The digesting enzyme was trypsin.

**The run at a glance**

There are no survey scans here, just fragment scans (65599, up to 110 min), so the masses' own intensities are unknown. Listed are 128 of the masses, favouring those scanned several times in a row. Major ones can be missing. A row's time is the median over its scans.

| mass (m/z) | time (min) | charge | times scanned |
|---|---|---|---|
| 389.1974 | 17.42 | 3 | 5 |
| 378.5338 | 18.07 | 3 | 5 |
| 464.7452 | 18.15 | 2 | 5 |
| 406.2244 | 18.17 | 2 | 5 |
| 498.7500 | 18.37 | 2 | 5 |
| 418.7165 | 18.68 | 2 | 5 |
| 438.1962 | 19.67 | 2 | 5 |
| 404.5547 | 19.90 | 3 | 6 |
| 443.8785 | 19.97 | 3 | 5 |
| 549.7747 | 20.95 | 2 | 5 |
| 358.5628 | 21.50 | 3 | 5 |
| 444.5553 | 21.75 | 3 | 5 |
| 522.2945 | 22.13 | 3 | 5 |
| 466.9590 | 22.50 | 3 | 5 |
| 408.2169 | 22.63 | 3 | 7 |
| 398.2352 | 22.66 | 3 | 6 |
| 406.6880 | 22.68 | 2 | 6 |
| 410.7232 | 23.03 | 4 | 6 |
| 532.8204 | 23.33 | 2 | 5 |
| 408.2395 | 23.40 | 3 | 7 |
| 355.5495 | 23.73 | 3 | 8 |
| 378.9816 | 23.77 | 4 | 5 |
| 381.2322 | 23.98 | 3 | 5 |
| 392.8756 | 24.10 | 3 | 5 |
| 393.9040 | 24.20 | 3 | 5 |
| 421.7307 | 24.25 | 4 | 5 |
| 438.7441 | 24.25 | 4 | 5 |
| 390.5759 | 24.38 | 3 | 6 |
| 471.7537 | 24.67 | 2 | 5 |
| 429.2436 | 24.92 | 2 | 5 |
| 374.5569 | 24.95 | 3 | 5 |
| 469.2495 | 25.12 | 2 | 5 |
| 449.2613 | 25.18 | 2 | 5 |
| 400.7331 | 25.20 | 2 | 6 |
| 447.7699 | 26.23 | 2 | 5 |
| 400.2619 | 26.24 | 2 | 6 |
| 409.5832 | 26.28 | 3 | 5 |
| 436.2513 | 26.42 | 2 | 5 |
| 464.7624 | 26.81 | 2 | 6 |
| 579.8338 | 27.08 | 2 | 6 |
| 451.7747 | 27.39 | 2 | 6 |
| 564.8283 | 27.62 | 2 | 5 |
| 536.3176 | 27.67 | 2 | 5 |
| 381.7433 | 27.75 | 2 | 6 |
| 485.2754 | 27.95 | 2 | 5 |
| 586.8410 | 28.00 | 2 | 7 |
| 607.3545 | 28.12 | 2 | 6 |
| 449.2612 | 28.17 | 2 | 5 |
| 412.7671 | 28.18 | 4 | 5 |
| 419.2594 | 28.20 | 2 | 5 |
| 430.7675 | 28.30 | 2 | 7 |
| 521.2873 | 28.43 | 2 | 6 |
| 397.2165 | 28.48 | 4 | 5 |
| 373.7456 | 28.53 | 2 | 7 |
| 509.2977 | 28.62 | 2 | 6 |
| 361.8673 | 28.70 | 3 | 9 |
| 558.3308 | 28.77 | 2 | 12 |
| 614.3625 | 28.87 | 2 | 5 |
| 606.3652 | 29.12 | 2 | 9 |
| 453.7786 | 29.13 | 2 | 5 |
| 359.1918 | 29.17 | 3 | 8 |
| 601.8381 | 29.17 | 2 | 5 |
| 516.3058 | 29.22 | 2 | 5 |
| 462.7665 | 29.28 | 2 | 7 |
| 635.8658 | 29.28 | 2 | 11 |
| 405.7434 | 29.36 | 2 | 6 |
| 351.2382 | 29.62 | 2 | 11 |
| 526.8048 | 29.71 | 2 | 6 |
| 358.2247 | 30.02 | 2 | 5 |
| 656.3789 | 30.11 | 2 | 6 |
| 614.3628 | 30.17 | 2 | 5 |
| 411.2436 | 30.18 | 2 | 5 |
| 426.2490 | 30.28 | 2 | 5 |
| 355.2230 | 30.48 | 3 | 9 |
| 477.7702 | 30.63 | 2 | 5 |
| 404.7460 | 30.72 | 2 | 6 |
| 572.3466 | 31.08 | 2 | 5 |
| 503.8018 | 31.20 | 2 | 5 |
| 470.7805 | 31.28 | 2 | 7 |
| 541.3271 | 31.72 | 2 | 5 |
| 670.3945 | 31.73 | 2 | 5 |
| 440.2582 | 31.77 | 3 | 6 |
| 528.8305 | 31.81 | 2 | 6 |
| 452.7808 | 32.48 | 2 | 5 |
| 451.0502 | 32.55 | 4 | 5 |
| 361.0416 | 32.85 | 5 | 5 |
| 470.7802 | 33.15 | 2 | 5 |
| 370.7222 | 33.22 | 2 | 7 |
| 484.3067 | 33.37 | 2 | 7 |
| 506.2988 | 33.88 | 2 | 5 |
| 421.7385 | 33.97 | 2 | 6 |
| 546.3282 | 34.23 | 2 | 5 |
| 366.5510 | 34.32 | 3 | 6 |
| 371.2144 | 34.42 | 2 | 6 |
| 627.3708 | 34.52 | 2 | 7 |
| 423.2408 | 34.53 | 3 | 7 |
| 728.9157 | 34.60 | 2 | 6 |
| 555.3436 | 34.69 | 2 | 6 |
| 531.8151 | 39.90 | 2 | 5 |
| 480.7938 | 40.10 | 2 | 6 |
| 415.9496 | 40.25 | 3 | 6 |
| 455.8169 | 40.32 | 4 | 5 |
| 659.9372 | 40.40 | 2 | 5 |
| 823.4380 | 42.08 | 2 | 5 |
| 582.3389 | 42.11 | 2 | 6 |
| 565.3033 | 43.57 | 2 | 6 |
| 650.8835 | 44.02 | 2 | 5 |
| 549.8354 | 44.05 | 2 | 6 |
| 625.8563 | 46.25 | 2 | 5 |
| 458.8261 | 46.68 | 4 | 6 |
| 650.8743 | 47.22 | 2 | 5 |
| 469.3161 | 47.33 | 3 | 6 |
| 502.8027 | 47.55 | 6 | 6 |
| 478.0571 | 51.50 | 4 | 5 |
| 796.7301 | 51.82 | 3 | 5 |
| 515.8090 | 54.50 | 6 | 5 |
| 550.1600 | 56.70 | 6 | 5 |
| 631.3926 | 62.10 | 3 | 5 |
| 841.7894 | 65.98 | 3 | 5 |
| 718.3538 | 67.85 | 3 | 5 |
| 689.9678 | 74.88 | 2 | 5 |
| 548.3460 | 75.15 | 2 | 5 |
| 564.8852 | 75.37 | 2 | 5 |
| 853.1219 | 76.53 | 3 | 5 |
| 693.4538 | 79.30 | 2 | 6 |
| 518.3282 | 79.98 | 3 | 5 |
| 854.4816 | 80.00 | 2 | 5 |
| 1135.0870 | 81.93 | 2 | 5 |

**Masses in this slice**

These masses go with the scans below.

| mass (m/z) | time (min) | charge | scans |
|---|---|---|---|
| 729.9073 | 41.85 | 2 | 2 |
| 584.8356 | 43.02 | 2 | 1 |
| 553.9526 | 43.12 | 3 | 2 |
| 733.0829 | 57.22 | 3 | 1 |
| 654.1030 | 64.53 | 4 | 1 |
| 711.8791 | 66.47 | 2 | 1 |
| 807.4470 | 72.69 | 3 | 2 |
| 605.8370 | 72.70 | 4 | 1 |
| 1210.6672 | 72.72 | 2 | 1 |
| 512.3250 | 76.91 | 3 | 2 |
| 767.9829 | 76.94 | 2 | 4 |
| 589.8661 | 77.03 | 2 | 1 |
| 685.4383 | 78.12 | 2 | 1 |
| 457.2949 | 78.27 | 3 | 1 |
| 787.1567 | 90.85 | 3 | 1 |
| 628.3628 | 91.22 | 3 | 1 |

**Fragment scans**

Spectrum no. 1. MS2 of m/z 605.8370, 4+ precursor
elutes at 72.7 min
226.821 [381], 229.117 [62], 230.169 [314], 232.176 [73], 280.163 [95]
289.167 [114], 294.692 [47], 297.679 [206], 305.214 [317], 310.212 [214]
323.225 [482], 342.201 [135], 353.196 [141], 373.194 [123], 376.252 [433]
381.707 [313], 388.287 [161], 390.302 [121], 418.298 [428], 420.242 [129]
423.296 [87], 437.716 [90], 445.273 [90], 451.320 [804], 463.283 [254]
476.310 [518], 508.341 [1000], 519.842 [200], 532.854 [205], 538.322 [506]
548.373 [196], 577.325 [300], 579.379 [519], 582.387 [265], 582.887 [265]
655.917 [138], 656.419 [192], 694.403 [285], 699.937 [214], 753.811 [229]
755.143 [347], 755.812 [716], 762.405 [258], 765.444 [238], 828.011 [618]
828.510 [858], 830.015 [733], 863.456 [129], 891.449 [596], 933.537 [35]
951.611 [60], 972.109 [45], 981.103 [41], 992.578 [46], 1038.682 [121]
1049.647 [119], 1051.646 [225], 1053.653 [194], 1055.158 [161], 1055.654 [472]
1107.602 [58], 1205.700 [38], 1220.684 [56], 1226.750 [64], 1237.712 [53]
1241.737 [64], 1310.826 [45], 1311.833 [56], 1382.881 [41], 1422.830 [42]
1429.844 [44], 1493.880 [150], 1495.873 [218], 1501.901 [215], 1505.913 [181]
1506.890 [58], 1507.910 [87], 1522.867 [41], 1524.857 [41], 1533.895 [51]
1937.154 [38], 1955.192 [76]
Likeliest peptide: (tmtpro)-ASNQGEPVILDINADAGK(tmtpro)
Match probability: 0.99
Alternative assignments: none close
Identified fragments: y1 = 451.320 | y2 = 508.341 | y3 = 579.379 | y4 = 694.403 | y5 = 765.444 | y7 = 992.578 | y8 = 1107.602 | y9 = 1220.684 | b1 = 376.252 | b2 = 463.283 | b3 = 577.325 | b5 = 762.405 | b6 = 891.449 | b2-H2O = 445.273 | a6 = 863.456 | internal PVI = 310.212 | internal ILD = 342.201 | internal PVIL = 423.296 | internal PVILD = 538.322 | whole tag = 305.214

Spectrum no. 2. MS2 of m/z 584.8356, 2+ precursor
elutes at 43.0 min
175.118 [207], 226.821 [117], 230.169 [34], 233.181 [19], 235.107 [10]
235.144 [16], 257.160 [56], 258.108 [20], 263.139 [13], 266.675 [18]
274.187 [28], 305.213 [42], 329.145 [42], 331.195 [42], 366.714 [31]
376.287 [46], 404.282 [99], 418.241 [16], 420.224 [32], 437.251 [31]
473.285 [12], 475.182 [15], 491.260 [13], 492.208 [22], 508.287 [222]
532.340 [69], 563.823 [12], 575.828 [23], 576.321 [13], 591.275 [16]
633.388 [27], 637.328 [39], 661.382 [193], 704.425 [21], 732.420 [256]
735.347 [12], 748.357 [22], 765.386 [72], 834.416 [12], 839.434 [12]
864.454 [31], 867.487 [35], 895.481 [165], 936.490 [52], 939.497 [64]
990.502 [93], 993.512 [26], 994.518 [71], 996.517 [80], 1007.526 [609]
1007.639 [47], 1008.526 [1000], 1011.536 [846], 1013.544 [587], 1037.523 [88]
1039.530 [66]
Likeliest peptide: (tmtpro)-VQEAYVR
Match probability: 0.99
Alternative assignments: none close
Identified fragments: y1 = 175.118 | y2 = 274.187 | y3 = 437.251 | y4 = 508.287 | y5 = 637.328 | y6 = 765.386 | b1 = 404.282 | b2 = 532.340 | b3 = 661.382 | b4 = 732.420 | b5 = 895.481 | y2-NH3 = 257.160 | y3-NH3 = 420.224 | y4-NH3 = 491.260 | y6-NH3 = 748.357 | a1 = 376.287 | a3 = 633.388 | a4 = 704.425 | a5 = 867.487 | parent-H2O++ = 575.828 | parent-NH3++ = 576.321 | internal QEA = 329.145 | internal QEAY = 492.208 | whole tag = 305.213

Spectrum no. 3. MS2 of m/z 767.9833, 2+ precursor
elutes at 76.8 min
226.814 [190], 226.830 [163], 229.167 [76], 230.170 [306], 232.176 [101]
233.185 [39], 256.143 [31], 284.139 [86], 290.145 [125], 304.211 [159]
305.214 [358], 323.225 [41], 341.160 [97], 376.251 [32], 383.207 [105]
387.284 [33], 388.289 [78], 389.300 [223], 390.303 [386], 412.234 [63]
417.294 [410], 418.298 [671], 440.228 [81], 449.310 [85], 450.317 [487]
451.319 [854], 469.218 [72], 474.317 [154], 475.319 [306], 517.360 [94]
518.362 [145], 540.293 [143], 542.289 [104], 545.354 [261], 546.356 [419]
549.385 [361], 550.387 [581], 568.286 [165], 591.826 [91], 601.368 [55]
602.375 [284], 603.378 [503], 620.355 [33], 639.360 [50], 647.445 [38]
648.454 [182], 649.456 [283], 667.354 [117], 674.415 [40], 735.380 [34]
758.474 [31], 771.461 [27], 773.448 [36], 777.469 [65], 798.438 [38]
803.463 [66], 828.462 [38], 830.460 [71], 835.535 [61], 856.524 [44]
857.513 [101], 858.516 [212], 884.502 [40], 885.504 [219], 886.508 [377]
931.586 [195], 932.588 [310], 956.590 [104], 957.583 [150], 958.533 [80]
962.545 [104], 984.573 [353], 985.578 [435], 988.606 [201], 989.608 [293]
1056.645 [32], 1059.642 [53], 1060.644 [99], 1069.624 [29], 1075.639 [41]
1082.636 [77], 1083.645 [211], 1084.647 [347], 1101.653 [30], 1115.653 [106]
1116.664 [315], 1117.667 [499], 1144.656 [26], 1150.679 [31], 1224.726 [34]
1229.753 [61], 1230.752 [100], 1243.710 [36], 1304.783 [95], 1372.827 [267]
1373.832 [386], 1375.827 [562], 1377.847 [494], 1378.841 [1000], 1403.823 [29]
Likeliest peptide: (tmtpro)-IGAGPWVVK(tmtpro)
Match probability: 0.99
Alternative assignments: none close
Identified fragments: y1 = 451.319 | y2 = 550.387 | y3 = 649.456 | y4 = 835.535 | y5 = 932.588 | y6 = 989.608 | y7 = 1060.644 | y8 = 1117.667 | b1 = 418.298 | b2 = 475.319 | b3 = 546.356 | b4 = 603.378 | b6 = 886.508 | b7 = 985.578 | b8 = 1084.647 | a1 = 390.303 | a3 = 518.362 | a6 = 858.516 | a7 = 957.583 | a8 = 1056.645 | internal GPW = 341.160 | internal PWV = 383.207 | internal GPWV = 440.228 | whole tag = 305.214

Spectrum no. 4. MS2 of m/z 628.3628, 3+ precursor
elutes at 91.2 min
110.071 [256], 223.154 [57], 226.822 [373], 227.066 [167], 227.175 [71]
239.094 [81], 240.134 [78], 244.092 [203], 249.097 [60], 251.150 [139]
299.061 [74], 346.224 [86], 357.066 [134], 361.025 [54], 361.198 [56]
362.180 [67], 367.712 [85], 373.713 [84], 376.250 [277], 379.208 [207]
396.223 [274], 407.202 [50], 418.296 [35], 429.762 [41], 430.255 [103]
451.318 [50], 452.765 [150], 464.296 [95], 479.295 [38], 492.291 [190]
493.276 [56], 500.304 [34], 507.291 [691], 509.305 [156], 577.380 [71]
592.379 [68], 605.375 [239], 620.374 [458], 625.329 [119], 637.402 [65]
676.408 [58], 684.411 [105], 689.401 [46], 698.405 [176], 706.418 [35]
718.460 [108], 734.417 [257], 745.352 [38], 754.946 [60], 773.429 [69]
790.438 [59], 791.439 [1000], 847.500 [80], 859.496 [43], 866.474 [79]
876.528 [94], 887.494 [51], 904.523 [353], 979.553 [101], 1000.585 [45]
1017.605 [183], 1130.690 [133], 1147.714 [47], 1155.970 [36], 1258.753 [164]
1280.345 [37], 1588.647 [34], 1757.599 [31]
Likeliest peptide: (tmtpro)-AMLNGILLQHLLEN
Match probability: 0.99
Alternative assignments: none close
Identified fragments: y5 = 625.329 | y7 = 866.474 | y8 = 979.553 | b1 = 376.250 | b2 = 507.291 | b3 = 620.374 | b4 = 734.417 | b5 = 791.439 | b6 = 904.523 | b7 = 1017.605 | b8 = 1130.690 | b9 = 1258.753 | b10++ = 698.405 | b11++ = 754.946 | y2-H2O = 244.092 | b5-H2O = 773.429 | b6-NH3 = 887.494 | b7-NH3 = 1000.585 | b10-H2O++ = 689.401 | a2 = 479.295 | a3 = 592.379 | a4 = 706.418 | a6 = 876.528 | internal HL-CO = 223.154 | internal IL = 227.175 | internal HL = 251.150 | internal LQH = 379.208 | internal LLQH = 492.291 | internal HLLE = 493.276 | immonium H = 110.071

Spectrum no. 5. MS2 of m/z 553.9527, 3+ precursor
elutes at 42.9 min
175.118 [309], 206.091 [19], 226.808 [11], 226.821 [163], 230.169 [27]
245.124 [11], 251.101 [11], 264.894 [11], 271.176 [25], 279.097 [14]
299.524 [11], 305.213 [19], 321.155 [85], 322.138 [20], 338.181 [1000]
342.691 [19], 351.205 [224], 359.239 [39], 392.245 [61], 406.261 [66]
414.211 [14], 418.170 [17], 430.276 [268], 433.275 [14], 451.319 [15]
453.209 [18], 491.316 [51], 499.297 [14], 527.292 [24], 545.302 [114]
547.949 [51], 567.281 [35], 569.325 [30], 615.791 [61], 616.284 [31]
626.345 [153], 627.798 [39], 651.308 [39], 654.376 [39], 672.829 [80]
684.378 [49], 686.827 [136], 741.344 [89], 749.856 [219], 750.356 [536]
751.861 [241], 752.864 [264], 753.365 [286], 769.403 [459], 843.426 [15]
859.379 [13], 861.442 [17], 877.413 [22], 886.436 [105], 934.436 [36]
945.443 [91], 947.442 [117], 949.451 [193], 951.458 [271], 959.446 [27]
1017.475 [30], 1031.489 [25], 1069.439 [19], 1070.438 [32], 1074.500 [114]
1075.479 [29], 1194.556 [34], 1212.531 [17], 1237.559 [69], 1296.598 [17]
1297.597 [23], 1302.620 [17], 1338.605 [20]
Likeliest peptide: (tmtpro)-TYGMSDRDAALR
Match probability: 0.99
Alternative assignments: none close
Identified fragments: y1 = 175.118 | y3 = 359.239 | y4 = 430.276 | y5 = 545.302 | y6++ = 351.205 | y11++ = 627.798 | b1 = 406.261 | b2 = 569.325 | b3 = 626.345 | b6 = 959.446 | b8++ = 615.791 | b9++ = 651.308 | b10++ = 686.827 | y2-NH3 = 271.176 | y5-H2O = 527.292 | y6-NH3 = 684.378 | y6-NH3++ = 342.691 | y8-NH3 = 886.436 | y9-NH3 = 1017.475 | y10-NH3 = 1074.500 | y11-NH3 = 1237.559 | parent-H2O+++ = 547.949 | internal RDAA = 414.211 | whole tag = 305.213

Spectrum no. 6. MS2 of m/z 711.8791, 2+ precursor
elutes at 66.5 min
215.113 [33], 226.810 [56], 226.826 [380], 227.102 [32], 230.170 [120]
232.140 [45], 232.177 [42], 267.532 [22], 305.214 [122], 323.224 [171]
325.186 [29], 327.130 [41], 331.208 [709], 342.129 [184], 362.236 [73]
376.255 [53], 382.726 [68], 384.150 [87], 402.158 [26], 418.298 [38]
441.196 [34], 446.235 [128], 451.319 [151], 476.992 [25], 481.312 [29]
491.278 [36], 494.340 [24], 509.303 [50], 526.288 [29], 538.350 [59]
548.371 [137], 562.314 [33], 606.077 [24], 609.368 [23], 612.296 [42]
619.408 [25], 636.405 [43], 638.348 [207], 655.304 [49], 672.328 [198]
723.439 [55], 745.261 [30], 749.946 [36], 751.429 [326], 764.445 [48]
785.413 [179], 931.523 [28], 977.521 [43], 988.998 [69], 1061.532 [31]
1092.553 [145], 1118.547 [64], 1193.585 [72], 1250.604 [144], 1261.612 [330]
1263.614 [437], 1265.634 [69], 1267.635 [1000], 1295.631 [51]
Likeliest peptide: (tmtpro)-GFELPEDVGR
Match probability: 0.99
Alternative assignments: none close
Identified fragments: y2 = 232.140 | y3 = 331.208 | y4 = 446.235 | y6 = 672.328 | y7 = 785.413 | y9 = 1061.532 | b1 = 362.236 | b2 = 509.303 | b3 = 638.348 | b4 = 751.429 | b6 = 977.521 | b7 = 1092.553 | y2-NH3 = 215.113 | y6-NH3 = 655.304 | a2 = 481.312 | a4 = 723.439 | internal PED = 342.129 | internal PEDV = 441.196 | whole tag = 305.214

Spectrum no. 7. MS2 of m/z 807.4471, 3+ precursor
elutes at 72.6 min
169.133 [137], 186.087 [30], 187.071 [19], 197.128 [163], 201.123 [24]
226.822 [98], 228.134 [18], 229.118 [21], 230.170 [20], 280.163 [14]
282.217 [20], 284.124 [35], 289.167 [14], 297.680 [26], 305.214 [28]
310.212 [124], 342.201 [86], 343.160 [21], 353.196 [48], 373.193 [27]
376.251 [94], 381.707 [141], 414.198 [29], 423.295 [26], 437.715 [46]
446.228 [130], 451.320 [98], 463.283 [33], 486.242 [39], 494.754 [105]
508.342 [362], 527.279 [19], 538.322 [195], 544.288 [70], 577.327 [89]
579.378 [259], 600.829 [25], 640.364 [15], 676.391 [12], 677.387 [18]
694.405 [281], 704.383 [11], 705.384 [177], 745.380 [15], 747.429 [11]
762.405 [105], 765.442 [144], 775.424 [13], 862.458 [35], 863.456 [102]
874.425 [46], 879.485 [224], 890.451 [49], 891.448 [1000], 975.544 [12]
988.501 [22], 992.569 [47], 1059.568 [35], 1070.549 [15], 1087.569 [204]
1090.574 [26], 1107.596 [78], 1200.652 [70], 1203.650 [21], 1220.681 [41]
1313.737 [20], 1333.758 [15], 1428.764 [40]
The same neutral mass as scan 1, in a different charge state and at about the same time. Recurring here: scan 1's y1, y2, y3, y4, y5, y7, y8 and y9.
Likeliest peptide: (tmtpro)-ASNQGEPVILDINADAGK(tmtpro)
Match probability: 0.99
Alternative assignments: none close
Identified fragments: y1 = 451.320 | y2 = 508.342 | y3 = 579.378 | y4 = 694.405 | y5 = 765.442 | y6 = 879.485 | y7 = 992.569 | y8 = 1107.596 | y9 = 1220.681 | y10 = 1333.758 | b1 = 376.251 | b2 = 463.283 | b3 = 577.327 | b4 = 705.384 | b5 = 762.405 | b6 = 891.448 | b7 = 988.501 | b8 = 1087.569 | b9 = 1200.652 | b10 = 1313.737 | b11 = 1428.764 | y4-H2O = 676.391 | y5-H2O = 747.429 | y6-NH3 = 862.458 | y7-NH3 = 975.544 | y8-NH3 = 1090.574 | y9-NH3 = 1203.650 | b5-NH3 = 745.380 | b6-NH3 = 874.425 | b8-NH3 = 1070.549 | a4 = 677.387 | a6 = 863.456 | a8 = 1059.568 | internal PV-CO = 169.133 | internal QG = 186.087 | internal GE = 187.071 | internal PV = 197.128 | internal LD-CO = 201.123 | internal IN = 228.134 | internal LD = 229.118 | internal GEP = 284.124 | internal PVI = 310.212 | internal ILD = 342.201 | internal DIN = 343.160 | internal DINA = 414.198 | internal PVIL = 423.295 | internal PVILD = 538.322 | whole tag = 305.214

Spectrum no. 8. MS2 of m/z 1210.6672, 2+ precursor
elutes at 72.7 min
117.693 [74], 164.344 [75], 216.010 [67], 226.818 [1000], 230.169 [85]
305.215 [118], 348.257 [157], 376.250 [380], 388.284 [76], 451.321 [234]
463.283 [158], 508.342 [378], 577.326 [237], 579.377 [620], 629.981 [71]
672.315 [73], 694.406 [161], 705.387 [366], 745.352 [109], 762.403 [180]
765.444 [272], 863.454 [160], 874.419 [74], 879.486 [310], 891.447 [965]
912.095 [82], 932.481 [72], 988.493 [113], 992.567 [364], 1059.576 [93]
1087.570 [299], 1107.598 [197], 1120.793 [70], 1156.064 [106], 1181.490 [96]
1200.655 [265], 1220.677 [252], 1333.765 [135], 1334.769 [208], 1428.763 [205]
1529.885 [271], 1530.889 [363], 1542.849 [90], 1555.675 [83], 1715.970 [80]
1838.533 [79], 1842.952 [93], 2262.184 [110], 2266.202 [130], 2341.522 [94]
The same neutral mass as scan 7, at another charge and at about the same time. Recurring here: scan 7's y3, y4, y5, y6, y7, y8, y9 and y10.
Likeliest peptide: (tmtpro)-ASNQGEPVILDINADAGK(tmtpro)
Match probability: 0.99
Alternative assignments: none close
Identified fragments: y1 = 451.321 | y2 = 508.342 | y3 = 579.377 | y4 = 694.406 | y5 = 765.444 | y6 = 879.486 | y7 = 992.567 | y8 = 1107.598 | y9 = 1220.677 | y10 = 1333.765 | y12 = 1529.885 | b1 = 376.250 | b2 = 463.283 | b3 = 577.326 | b4 = 705.387 | b5 = 762.403 | b6 = 891.447 | b7 = 988.493 | b8 = 1087.570 | b9 = 1200.655 | b11 = 1428.763 | b6-NH3 = 874.419 | a1 = 348.257 | a6 = 863.454 | a8 = 1059.576 | whole tag = 305.215 | y10 M+1 = 1334.769 | y12 M+1 = 1530.889

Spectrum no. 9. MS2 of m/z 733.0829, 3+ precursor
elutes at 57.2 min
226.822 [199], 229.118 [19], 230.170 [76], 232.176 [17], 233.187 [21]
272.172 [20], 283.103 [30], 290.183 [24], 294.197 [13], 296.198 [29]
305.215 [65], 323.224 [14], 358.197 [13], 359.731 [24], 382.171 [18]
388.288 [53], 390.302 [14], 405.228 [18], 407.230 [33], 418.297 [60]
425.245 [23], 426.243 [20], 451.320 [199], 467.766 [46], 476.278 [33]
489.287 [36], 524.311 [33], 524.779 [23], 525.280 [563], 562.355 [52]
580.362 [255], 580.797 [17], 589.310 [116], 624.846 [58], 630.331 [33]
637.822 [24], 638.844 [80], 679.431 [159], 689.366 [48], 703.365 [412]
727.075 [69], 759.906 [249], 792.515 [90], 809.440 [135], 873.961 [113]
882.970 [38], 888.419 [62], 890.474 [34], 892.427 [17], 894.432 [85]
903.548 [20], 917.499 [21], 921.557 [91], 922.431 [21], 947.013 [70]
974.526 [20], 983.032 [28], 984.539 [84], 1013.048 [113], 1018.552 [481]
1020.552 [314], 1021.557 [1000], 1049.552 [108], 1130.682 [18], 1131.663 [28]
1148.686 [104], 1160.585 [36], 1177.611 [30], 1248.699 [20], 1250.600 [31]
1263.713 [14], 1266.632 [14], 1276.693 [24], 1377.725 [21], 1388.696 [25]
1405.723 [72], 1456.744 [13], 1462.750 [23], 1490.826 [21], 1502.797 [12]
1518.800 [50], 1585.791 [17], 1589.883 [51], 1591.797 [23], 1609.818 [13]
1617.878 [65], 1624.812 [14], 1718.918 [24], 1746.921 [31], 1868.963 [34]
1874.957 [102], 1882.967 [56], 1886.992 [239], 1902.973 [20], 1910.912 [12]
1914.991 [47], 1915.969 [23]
Likeliest peptide: (tmtpro)-LSGRSEDQVELVEK(tmtpro)
Match probability: 0.99
Alternative assignments: none close
Identified fragments: y1 = 451.320 | y2 = 580.362 | y3 = 679.431 | y4 = 792.515 | y5 = 921.557 | y7 = 1148.686 | y8 = 1263.713 | y13++ = 890.474 | b1 = 418.297 | b3 = 562.355 | b4++ = 359.731 | b6++ = 467.766 | b7 = 1049.552 | b7++ = 525.280 | b8 = 1177.611 | b8++ = 589.310 | b9 = 1276.693 | b9++ = 638.844 | b10 = 1405.723 | b10++ = 703.365 | b11 = 1518.800 | b11++ = 759.906 | b12 = 1617.878 | b12++ = 809.440 | b13 = 1746.921 | b13++ = 873.961 | y5-H2O = 903.548 | y7-H2O = 1130.682 | y7-NH3 = 1131.663 | y10-NH3 = 1462.750 | b6-NH3 = 917.499 | b8-NH3 = 1160.585 | b8-NH3++ = 580.797 | b9-NH3++ = 630.331 | b10-NH3 = 1388.696 | a1 = 390.302 | a7 = 1021.557 | a10 = 1377.725 | a12 = 1589.883 | a13 = 1718.918 | parent-H2O+++ = 727.075 | internal VE = 229.118 | whole tag = 305.215

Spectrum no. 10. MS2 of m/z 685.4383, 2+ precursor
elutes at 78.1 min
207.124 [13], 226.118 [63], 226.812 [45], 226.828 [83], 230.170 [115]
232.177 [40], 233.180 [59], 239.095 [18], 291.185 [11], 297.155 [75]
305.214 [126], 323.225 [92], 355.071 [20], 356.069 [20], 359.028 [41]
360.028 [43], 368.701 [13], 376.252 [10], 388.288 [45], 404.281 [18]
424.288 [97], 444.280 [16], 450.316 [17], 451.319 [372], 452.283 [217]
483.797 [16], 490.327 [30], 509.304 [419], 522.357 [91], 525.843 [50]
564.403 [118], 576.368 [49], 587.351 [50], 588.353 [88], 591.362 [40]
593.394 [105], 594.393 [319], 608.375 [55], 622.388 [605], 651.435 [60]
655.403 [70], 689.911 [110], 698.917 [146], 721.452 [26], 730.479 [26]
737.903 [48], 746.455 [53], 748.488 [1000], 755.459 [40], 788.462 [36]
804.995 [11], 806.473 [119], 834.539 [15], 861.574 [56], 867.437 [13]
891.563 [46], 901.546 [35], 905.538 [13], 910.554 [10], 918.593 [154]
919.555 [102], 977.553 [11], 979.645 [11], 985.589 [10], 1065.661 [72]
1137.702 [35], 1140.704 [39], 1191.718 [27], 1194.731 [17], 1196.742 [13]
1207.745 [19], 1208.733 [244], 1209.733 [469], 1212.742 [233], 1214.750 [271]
Likeliest peptide: (tmtpro)-FGLPSIK(tmtpro)
Match probability: 0.99
Alternative assignments: none close
Identified fragments: y1 = 451.319 | y2 = 564.403 | y3 = 651.435 | y4 = 748.488 | y5 = 861.574 | y6 = 918.593 | b1 = 452.283 | b2 = 509.304 | b3 = 622.388 | b5 = 806.473 | b6 = 919.555 | y4-H2O = 730.479 | b5-H2O = 788.462 | b6-H2O = 901.546 | a1 = 424.288 | a3 = 594.393 | a6 = 891.563 | whole tag = 305.214

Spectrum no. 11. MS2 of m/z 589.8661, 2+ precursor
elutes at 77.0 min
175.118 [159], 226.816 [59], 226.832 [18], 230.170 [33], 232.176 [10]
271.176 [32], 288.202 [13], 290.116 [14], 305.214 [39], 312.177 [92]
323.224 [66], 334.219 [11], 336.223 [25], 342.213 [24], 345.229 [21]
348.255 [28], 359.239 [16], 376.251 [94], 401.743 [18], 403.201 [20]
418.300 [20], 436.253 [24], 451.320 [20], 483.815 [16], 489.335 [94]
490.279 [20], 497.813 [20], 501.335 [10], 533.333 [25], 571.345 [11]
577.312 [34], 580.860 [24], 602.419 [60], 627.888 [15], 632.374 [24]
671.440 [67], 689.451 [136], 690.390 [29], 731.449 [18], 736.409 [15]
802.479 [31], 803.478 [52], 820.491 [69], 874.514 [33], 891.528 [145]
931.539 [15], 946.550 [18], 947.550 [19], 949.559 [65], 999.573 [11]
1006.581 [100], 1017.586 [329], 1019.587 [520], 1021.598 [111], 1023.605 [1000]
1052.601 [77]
Likeliest peptide: (tmtpro)-ALLSMAIR
Match probability: 0.99
Alternative assignments: none close
Identified fragments: y1 = 175.118 | y2 = 288.202 | y3 = 359.239 | y4 = 490.279 | y5 = 577.312 | y6 = 690.390 | y7 = 803.478 | b1 = 376.251 | b2 = 489.335 | b3 = 602.419 | b4 = 689.451 | b5 = 820.491 | b6 = 891.528 | y2-NH3 = 271.176 | y3-NH3 = 342.213 | b4-H2O = 671.440 | b5-H2O = 802.479 | a1 = 348.255 | parent-H2O++ = 580.860 | internal SMA = 290.116 | internal LSMA = 403.201 | whole tag = 305.214

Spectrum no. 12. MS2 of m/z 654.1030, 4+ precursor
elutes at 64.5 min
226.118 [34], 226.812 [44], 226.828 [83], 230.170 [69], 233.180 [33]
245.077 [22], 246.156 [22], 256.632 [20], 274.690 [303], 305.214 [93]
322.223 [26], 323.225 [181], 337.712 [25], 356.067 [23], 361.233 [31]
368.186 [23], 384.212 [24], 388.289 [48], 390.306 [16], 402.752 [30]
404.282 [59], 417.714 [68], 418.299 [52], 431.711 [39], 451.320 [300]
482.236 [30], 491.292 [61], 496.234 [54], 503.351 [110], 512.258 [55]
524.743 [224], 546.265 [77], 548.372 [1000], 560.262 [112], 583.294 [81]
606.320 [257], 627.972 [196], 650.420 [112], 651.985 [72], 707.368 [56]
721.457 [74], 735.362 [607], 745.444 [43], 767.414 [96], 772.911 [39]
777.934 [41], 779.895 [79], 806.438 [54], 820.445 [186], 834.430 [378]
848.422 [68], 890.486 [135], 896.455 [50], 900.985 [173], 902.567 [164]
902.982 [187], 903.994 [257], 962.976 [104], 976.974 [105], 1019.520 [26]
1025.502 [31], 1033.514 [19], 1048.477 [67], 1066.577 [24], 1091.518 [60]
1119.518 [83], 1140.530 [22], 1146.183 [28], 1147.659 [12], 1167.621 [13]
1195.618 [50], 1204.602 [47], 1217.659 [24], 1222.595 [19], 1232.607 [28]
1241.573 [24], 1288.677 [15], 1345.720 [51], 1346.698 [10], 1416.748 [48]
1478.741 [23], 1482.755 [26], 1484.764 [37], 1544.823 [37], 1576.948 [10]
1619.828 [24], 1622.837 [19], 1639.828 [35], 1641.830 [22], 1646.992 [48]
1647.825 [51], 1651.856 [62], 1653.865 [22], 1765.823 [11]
Likeliest peptide: (tmtpro)-WDEVPQIDRDHEGALPK(tmtpro)
Match probability: 0.99
Alternative assignments: none close
Identified fragments: y1 = 451.320 | y2 = 548.372 | y2++ = 274.690 | y11++ = 777.934 | y13++ = 890.486 | b1 = 491.292 | b2 = 606.320 | b3 = 735.362 | b4 = 834.430 | b10++ = 779.895 | b11++ = 848.422 | b13+++ = 627.972 | b14++ = 976.974 | b15++ = 1033.514 | a3 = 707.368 | a4 = 806.438 | internal PQ = 226.118 | internal DE = 245.077 | whole tag = 305.214

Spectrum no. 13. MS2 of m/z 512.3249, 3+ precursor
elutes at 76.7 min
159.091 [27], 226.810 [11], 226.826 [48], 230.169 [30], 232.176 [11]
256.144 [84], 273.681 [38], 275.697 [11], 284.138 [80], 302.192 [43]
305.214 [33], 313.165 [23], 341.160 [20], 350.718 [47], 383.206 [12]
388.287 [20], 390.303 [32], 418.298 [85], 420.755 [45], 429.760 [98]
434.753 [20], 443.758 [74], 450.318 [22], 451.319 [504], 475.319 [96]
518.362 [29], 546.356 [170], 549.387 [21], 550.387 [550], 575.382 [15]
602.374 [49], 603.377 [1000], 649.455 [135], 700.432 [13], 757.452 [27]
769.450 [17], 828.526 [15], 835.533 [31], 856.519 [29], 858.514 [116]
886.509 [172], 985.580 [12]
The same neutral mass as scan 3, at another charge and at about the same time. Shared peaks include that scan's b3, b4, b6, b7, y1, y2, y3 and y4.
Likeliest peptide: (tmtpro)-IGAGPWVVK(tmtpro)
Match probability: 0.99
Alternative assignments: none close
Identified fragments: y1 = 451.319 | y2 = 550.387 | y2++ = 275.697 | y3 = 649.455 | y4 = 835.533 | b1 = 418.298 | b2 = 475.319 | b3 = 546.356 | b4 = 603.377 | b5 = 700.432 | b6 = 886.509 | b7 = 985.580 | a1 = 390.303 | a3 = 518.362 | a4 = 575.382 | a6 = 858.514 | internal PW-CO = 256.144 | internal PW = 284.138 | internal GPW = 341.160 | internal PWV = 383.206 | immonium W = 159.091 | whole tag = 305.214

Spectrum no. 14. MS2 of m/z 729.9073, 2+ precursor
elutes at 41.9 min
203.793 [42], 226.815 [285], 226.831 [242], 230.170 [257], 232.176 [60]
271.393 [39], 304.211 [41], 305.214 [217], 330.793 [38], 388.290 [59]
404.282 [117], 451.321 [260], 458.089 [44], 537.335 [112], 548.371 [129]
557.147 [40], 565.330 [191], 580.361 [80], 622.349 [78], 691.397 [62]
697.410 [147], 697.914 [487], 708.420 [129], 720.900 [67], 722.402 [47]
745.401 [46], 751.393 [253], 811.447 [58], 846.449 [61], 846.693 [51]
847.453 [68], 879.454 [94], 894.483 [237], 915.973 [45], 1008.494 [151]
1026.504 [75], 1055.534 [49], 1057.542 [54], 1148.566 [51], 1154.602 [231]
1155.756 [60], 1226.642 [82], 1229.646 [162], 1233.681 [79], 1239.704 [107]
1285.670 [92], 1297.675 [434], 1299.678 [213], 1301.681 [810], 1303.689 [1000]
Likeliest peptide: (tmtpro)-PYGEQEK(tmtpro)
Match probability: 0.99
Alternative assignments: none close
Identified fragments: y1 = 451.321 | y2 = 580.361 | y3 = 708.420 | y5 = 894.483 | y6 = 1057.542 | b2 = 565.330 | b3 = 622.349 | b4 = 751.393 | b5 = 879.454 | b6 = 1008.494 | y3-NH3 = 691.397 | a2 = 537.335 | parent-H2O++ = 720.900 | whole tag = 305.214

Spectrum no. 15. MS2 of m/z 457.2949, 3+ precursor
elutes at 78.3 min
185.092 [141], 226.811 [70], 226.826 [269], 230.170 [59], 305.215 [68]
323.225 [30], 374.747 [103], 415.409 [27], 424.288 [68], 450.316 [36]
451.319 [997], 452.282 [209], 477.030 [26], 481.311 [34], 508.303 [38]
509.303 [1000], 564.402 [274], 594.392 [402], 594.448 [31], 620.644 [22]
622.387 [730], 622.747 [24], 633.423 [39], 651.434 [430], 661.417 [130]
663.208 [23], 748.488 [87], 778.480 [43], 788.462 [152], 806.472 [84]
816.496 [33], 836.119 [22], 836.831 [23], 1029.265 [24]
The same neutral mass as scan 10, in a different charge state and at about the same time. Recurring here: that scan's b1, b2, b3, b5, y1, y2, y3 and y4.
Likeliest peptide: (tmtpro)-FGLPSIK(tmtpro)
Match probability: 0.99
Alternative assignments: none close
Identified fragments: y1 = 451.319 | y2 = 564.402 | y3 = 651.434 | y4 = 748.488 | y4++ = 374.747 | b1 = 452.282 | b2 = 509.303 | b3 = 622.387 | b5 = 806.472 | y3-H2O = 633.423 | b5-H2O = 788.462 | a1 = 424.288 | a2 = 481.311 | a3 = 594.392 | a5 = 778.480 | internal PS = 185.092 | whole tag = 305.215

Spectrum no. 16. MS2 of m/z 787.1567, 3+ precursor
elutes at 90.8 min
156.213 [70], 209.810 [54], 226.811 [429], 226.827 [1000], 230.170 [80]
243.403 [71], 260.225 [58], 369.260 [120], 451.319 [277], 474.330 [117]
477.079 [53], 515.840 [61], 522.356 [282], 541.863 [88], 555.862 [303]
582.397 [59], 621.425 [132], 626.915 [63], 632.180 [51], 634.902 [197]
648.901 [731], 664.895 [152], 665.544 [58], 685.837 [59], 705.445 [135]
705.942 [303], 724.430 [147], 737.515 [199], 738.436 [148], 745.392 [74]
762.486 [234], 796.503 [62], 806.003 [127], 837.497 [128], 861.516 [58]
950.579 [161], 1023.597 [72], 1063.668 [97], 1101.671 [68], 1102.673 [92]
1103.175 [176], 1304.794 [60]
Likeliest peptide: (tmtpro)-K(tmtpro)PIYWILSEVAK(tmtpro)
Match probability: 0.99
Alternative assignments: none close
Identified fragments: y1 = 451.319 | y2 = 522.356 | y3 = 621.425 | y5 = 837.497 | y6 = 950.579 | y7 = 1063.668 | b1 = 737.515 | b1++ = 369.260 | b3++ = 474.330 | b4++ = 555.862 | b5++ = 648.901 | b6++ = 705.445 | b8-H2O++ = 796.503 | b9-NH3++ = 861.516

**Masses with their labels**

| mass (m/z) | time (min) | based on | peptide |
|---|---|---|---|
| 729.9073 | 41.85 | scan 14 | (tmtpro)-PYGEQEK(tmtpro) |
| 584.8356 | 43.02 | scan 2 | (tmtpro)-VQEAYVR |
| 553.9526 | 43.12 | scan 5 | (tmtpro)-TYGMSDRDAALR |
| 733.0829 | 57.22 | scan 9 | (tmtpro)-LSGRSEDQVELVEK(tmtpro) |
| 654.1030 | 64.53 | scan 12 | (tmtpro)-WDEVPQIDRDHEGALPK(tmtpro) |
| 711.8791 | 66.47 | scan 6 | (tmtpro)-GFELPEDVGR |
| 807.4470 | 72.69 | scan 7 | (tmtpro)-ASNQGEPVILDINADAGK(tmtpro) |
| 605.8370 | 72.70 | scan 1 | (tmtpro)-ASNQGEPVILDINADAGK(tmtpro) |
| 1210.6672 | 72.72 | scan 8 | (tmtpro)-ASNQGEPVILDINADAGK(tmtpro) |
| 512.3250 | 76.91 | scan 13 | (tmtpro)-IGAGPWVVK(tmtpro) |
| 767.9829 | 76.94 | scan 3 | (tmtpro)-IGAGPWVVK(tmtpro) |
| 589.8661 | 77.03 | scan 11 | (tmtpro)-ALLSMAIR |
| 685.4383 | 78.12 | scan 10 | (tmtpro)-FGLPSIK(tmtpro) |
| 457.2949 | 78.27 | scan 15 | (tmtpro)-FGLPSIK(tmtpro) |
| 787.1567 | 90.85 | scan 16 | (tmtpro)-K(tmtpro)PIYWILSEVAK(tmtpro) |
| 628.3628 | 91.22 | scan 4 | (tmtpro)-AMLNGILLQHLLEN |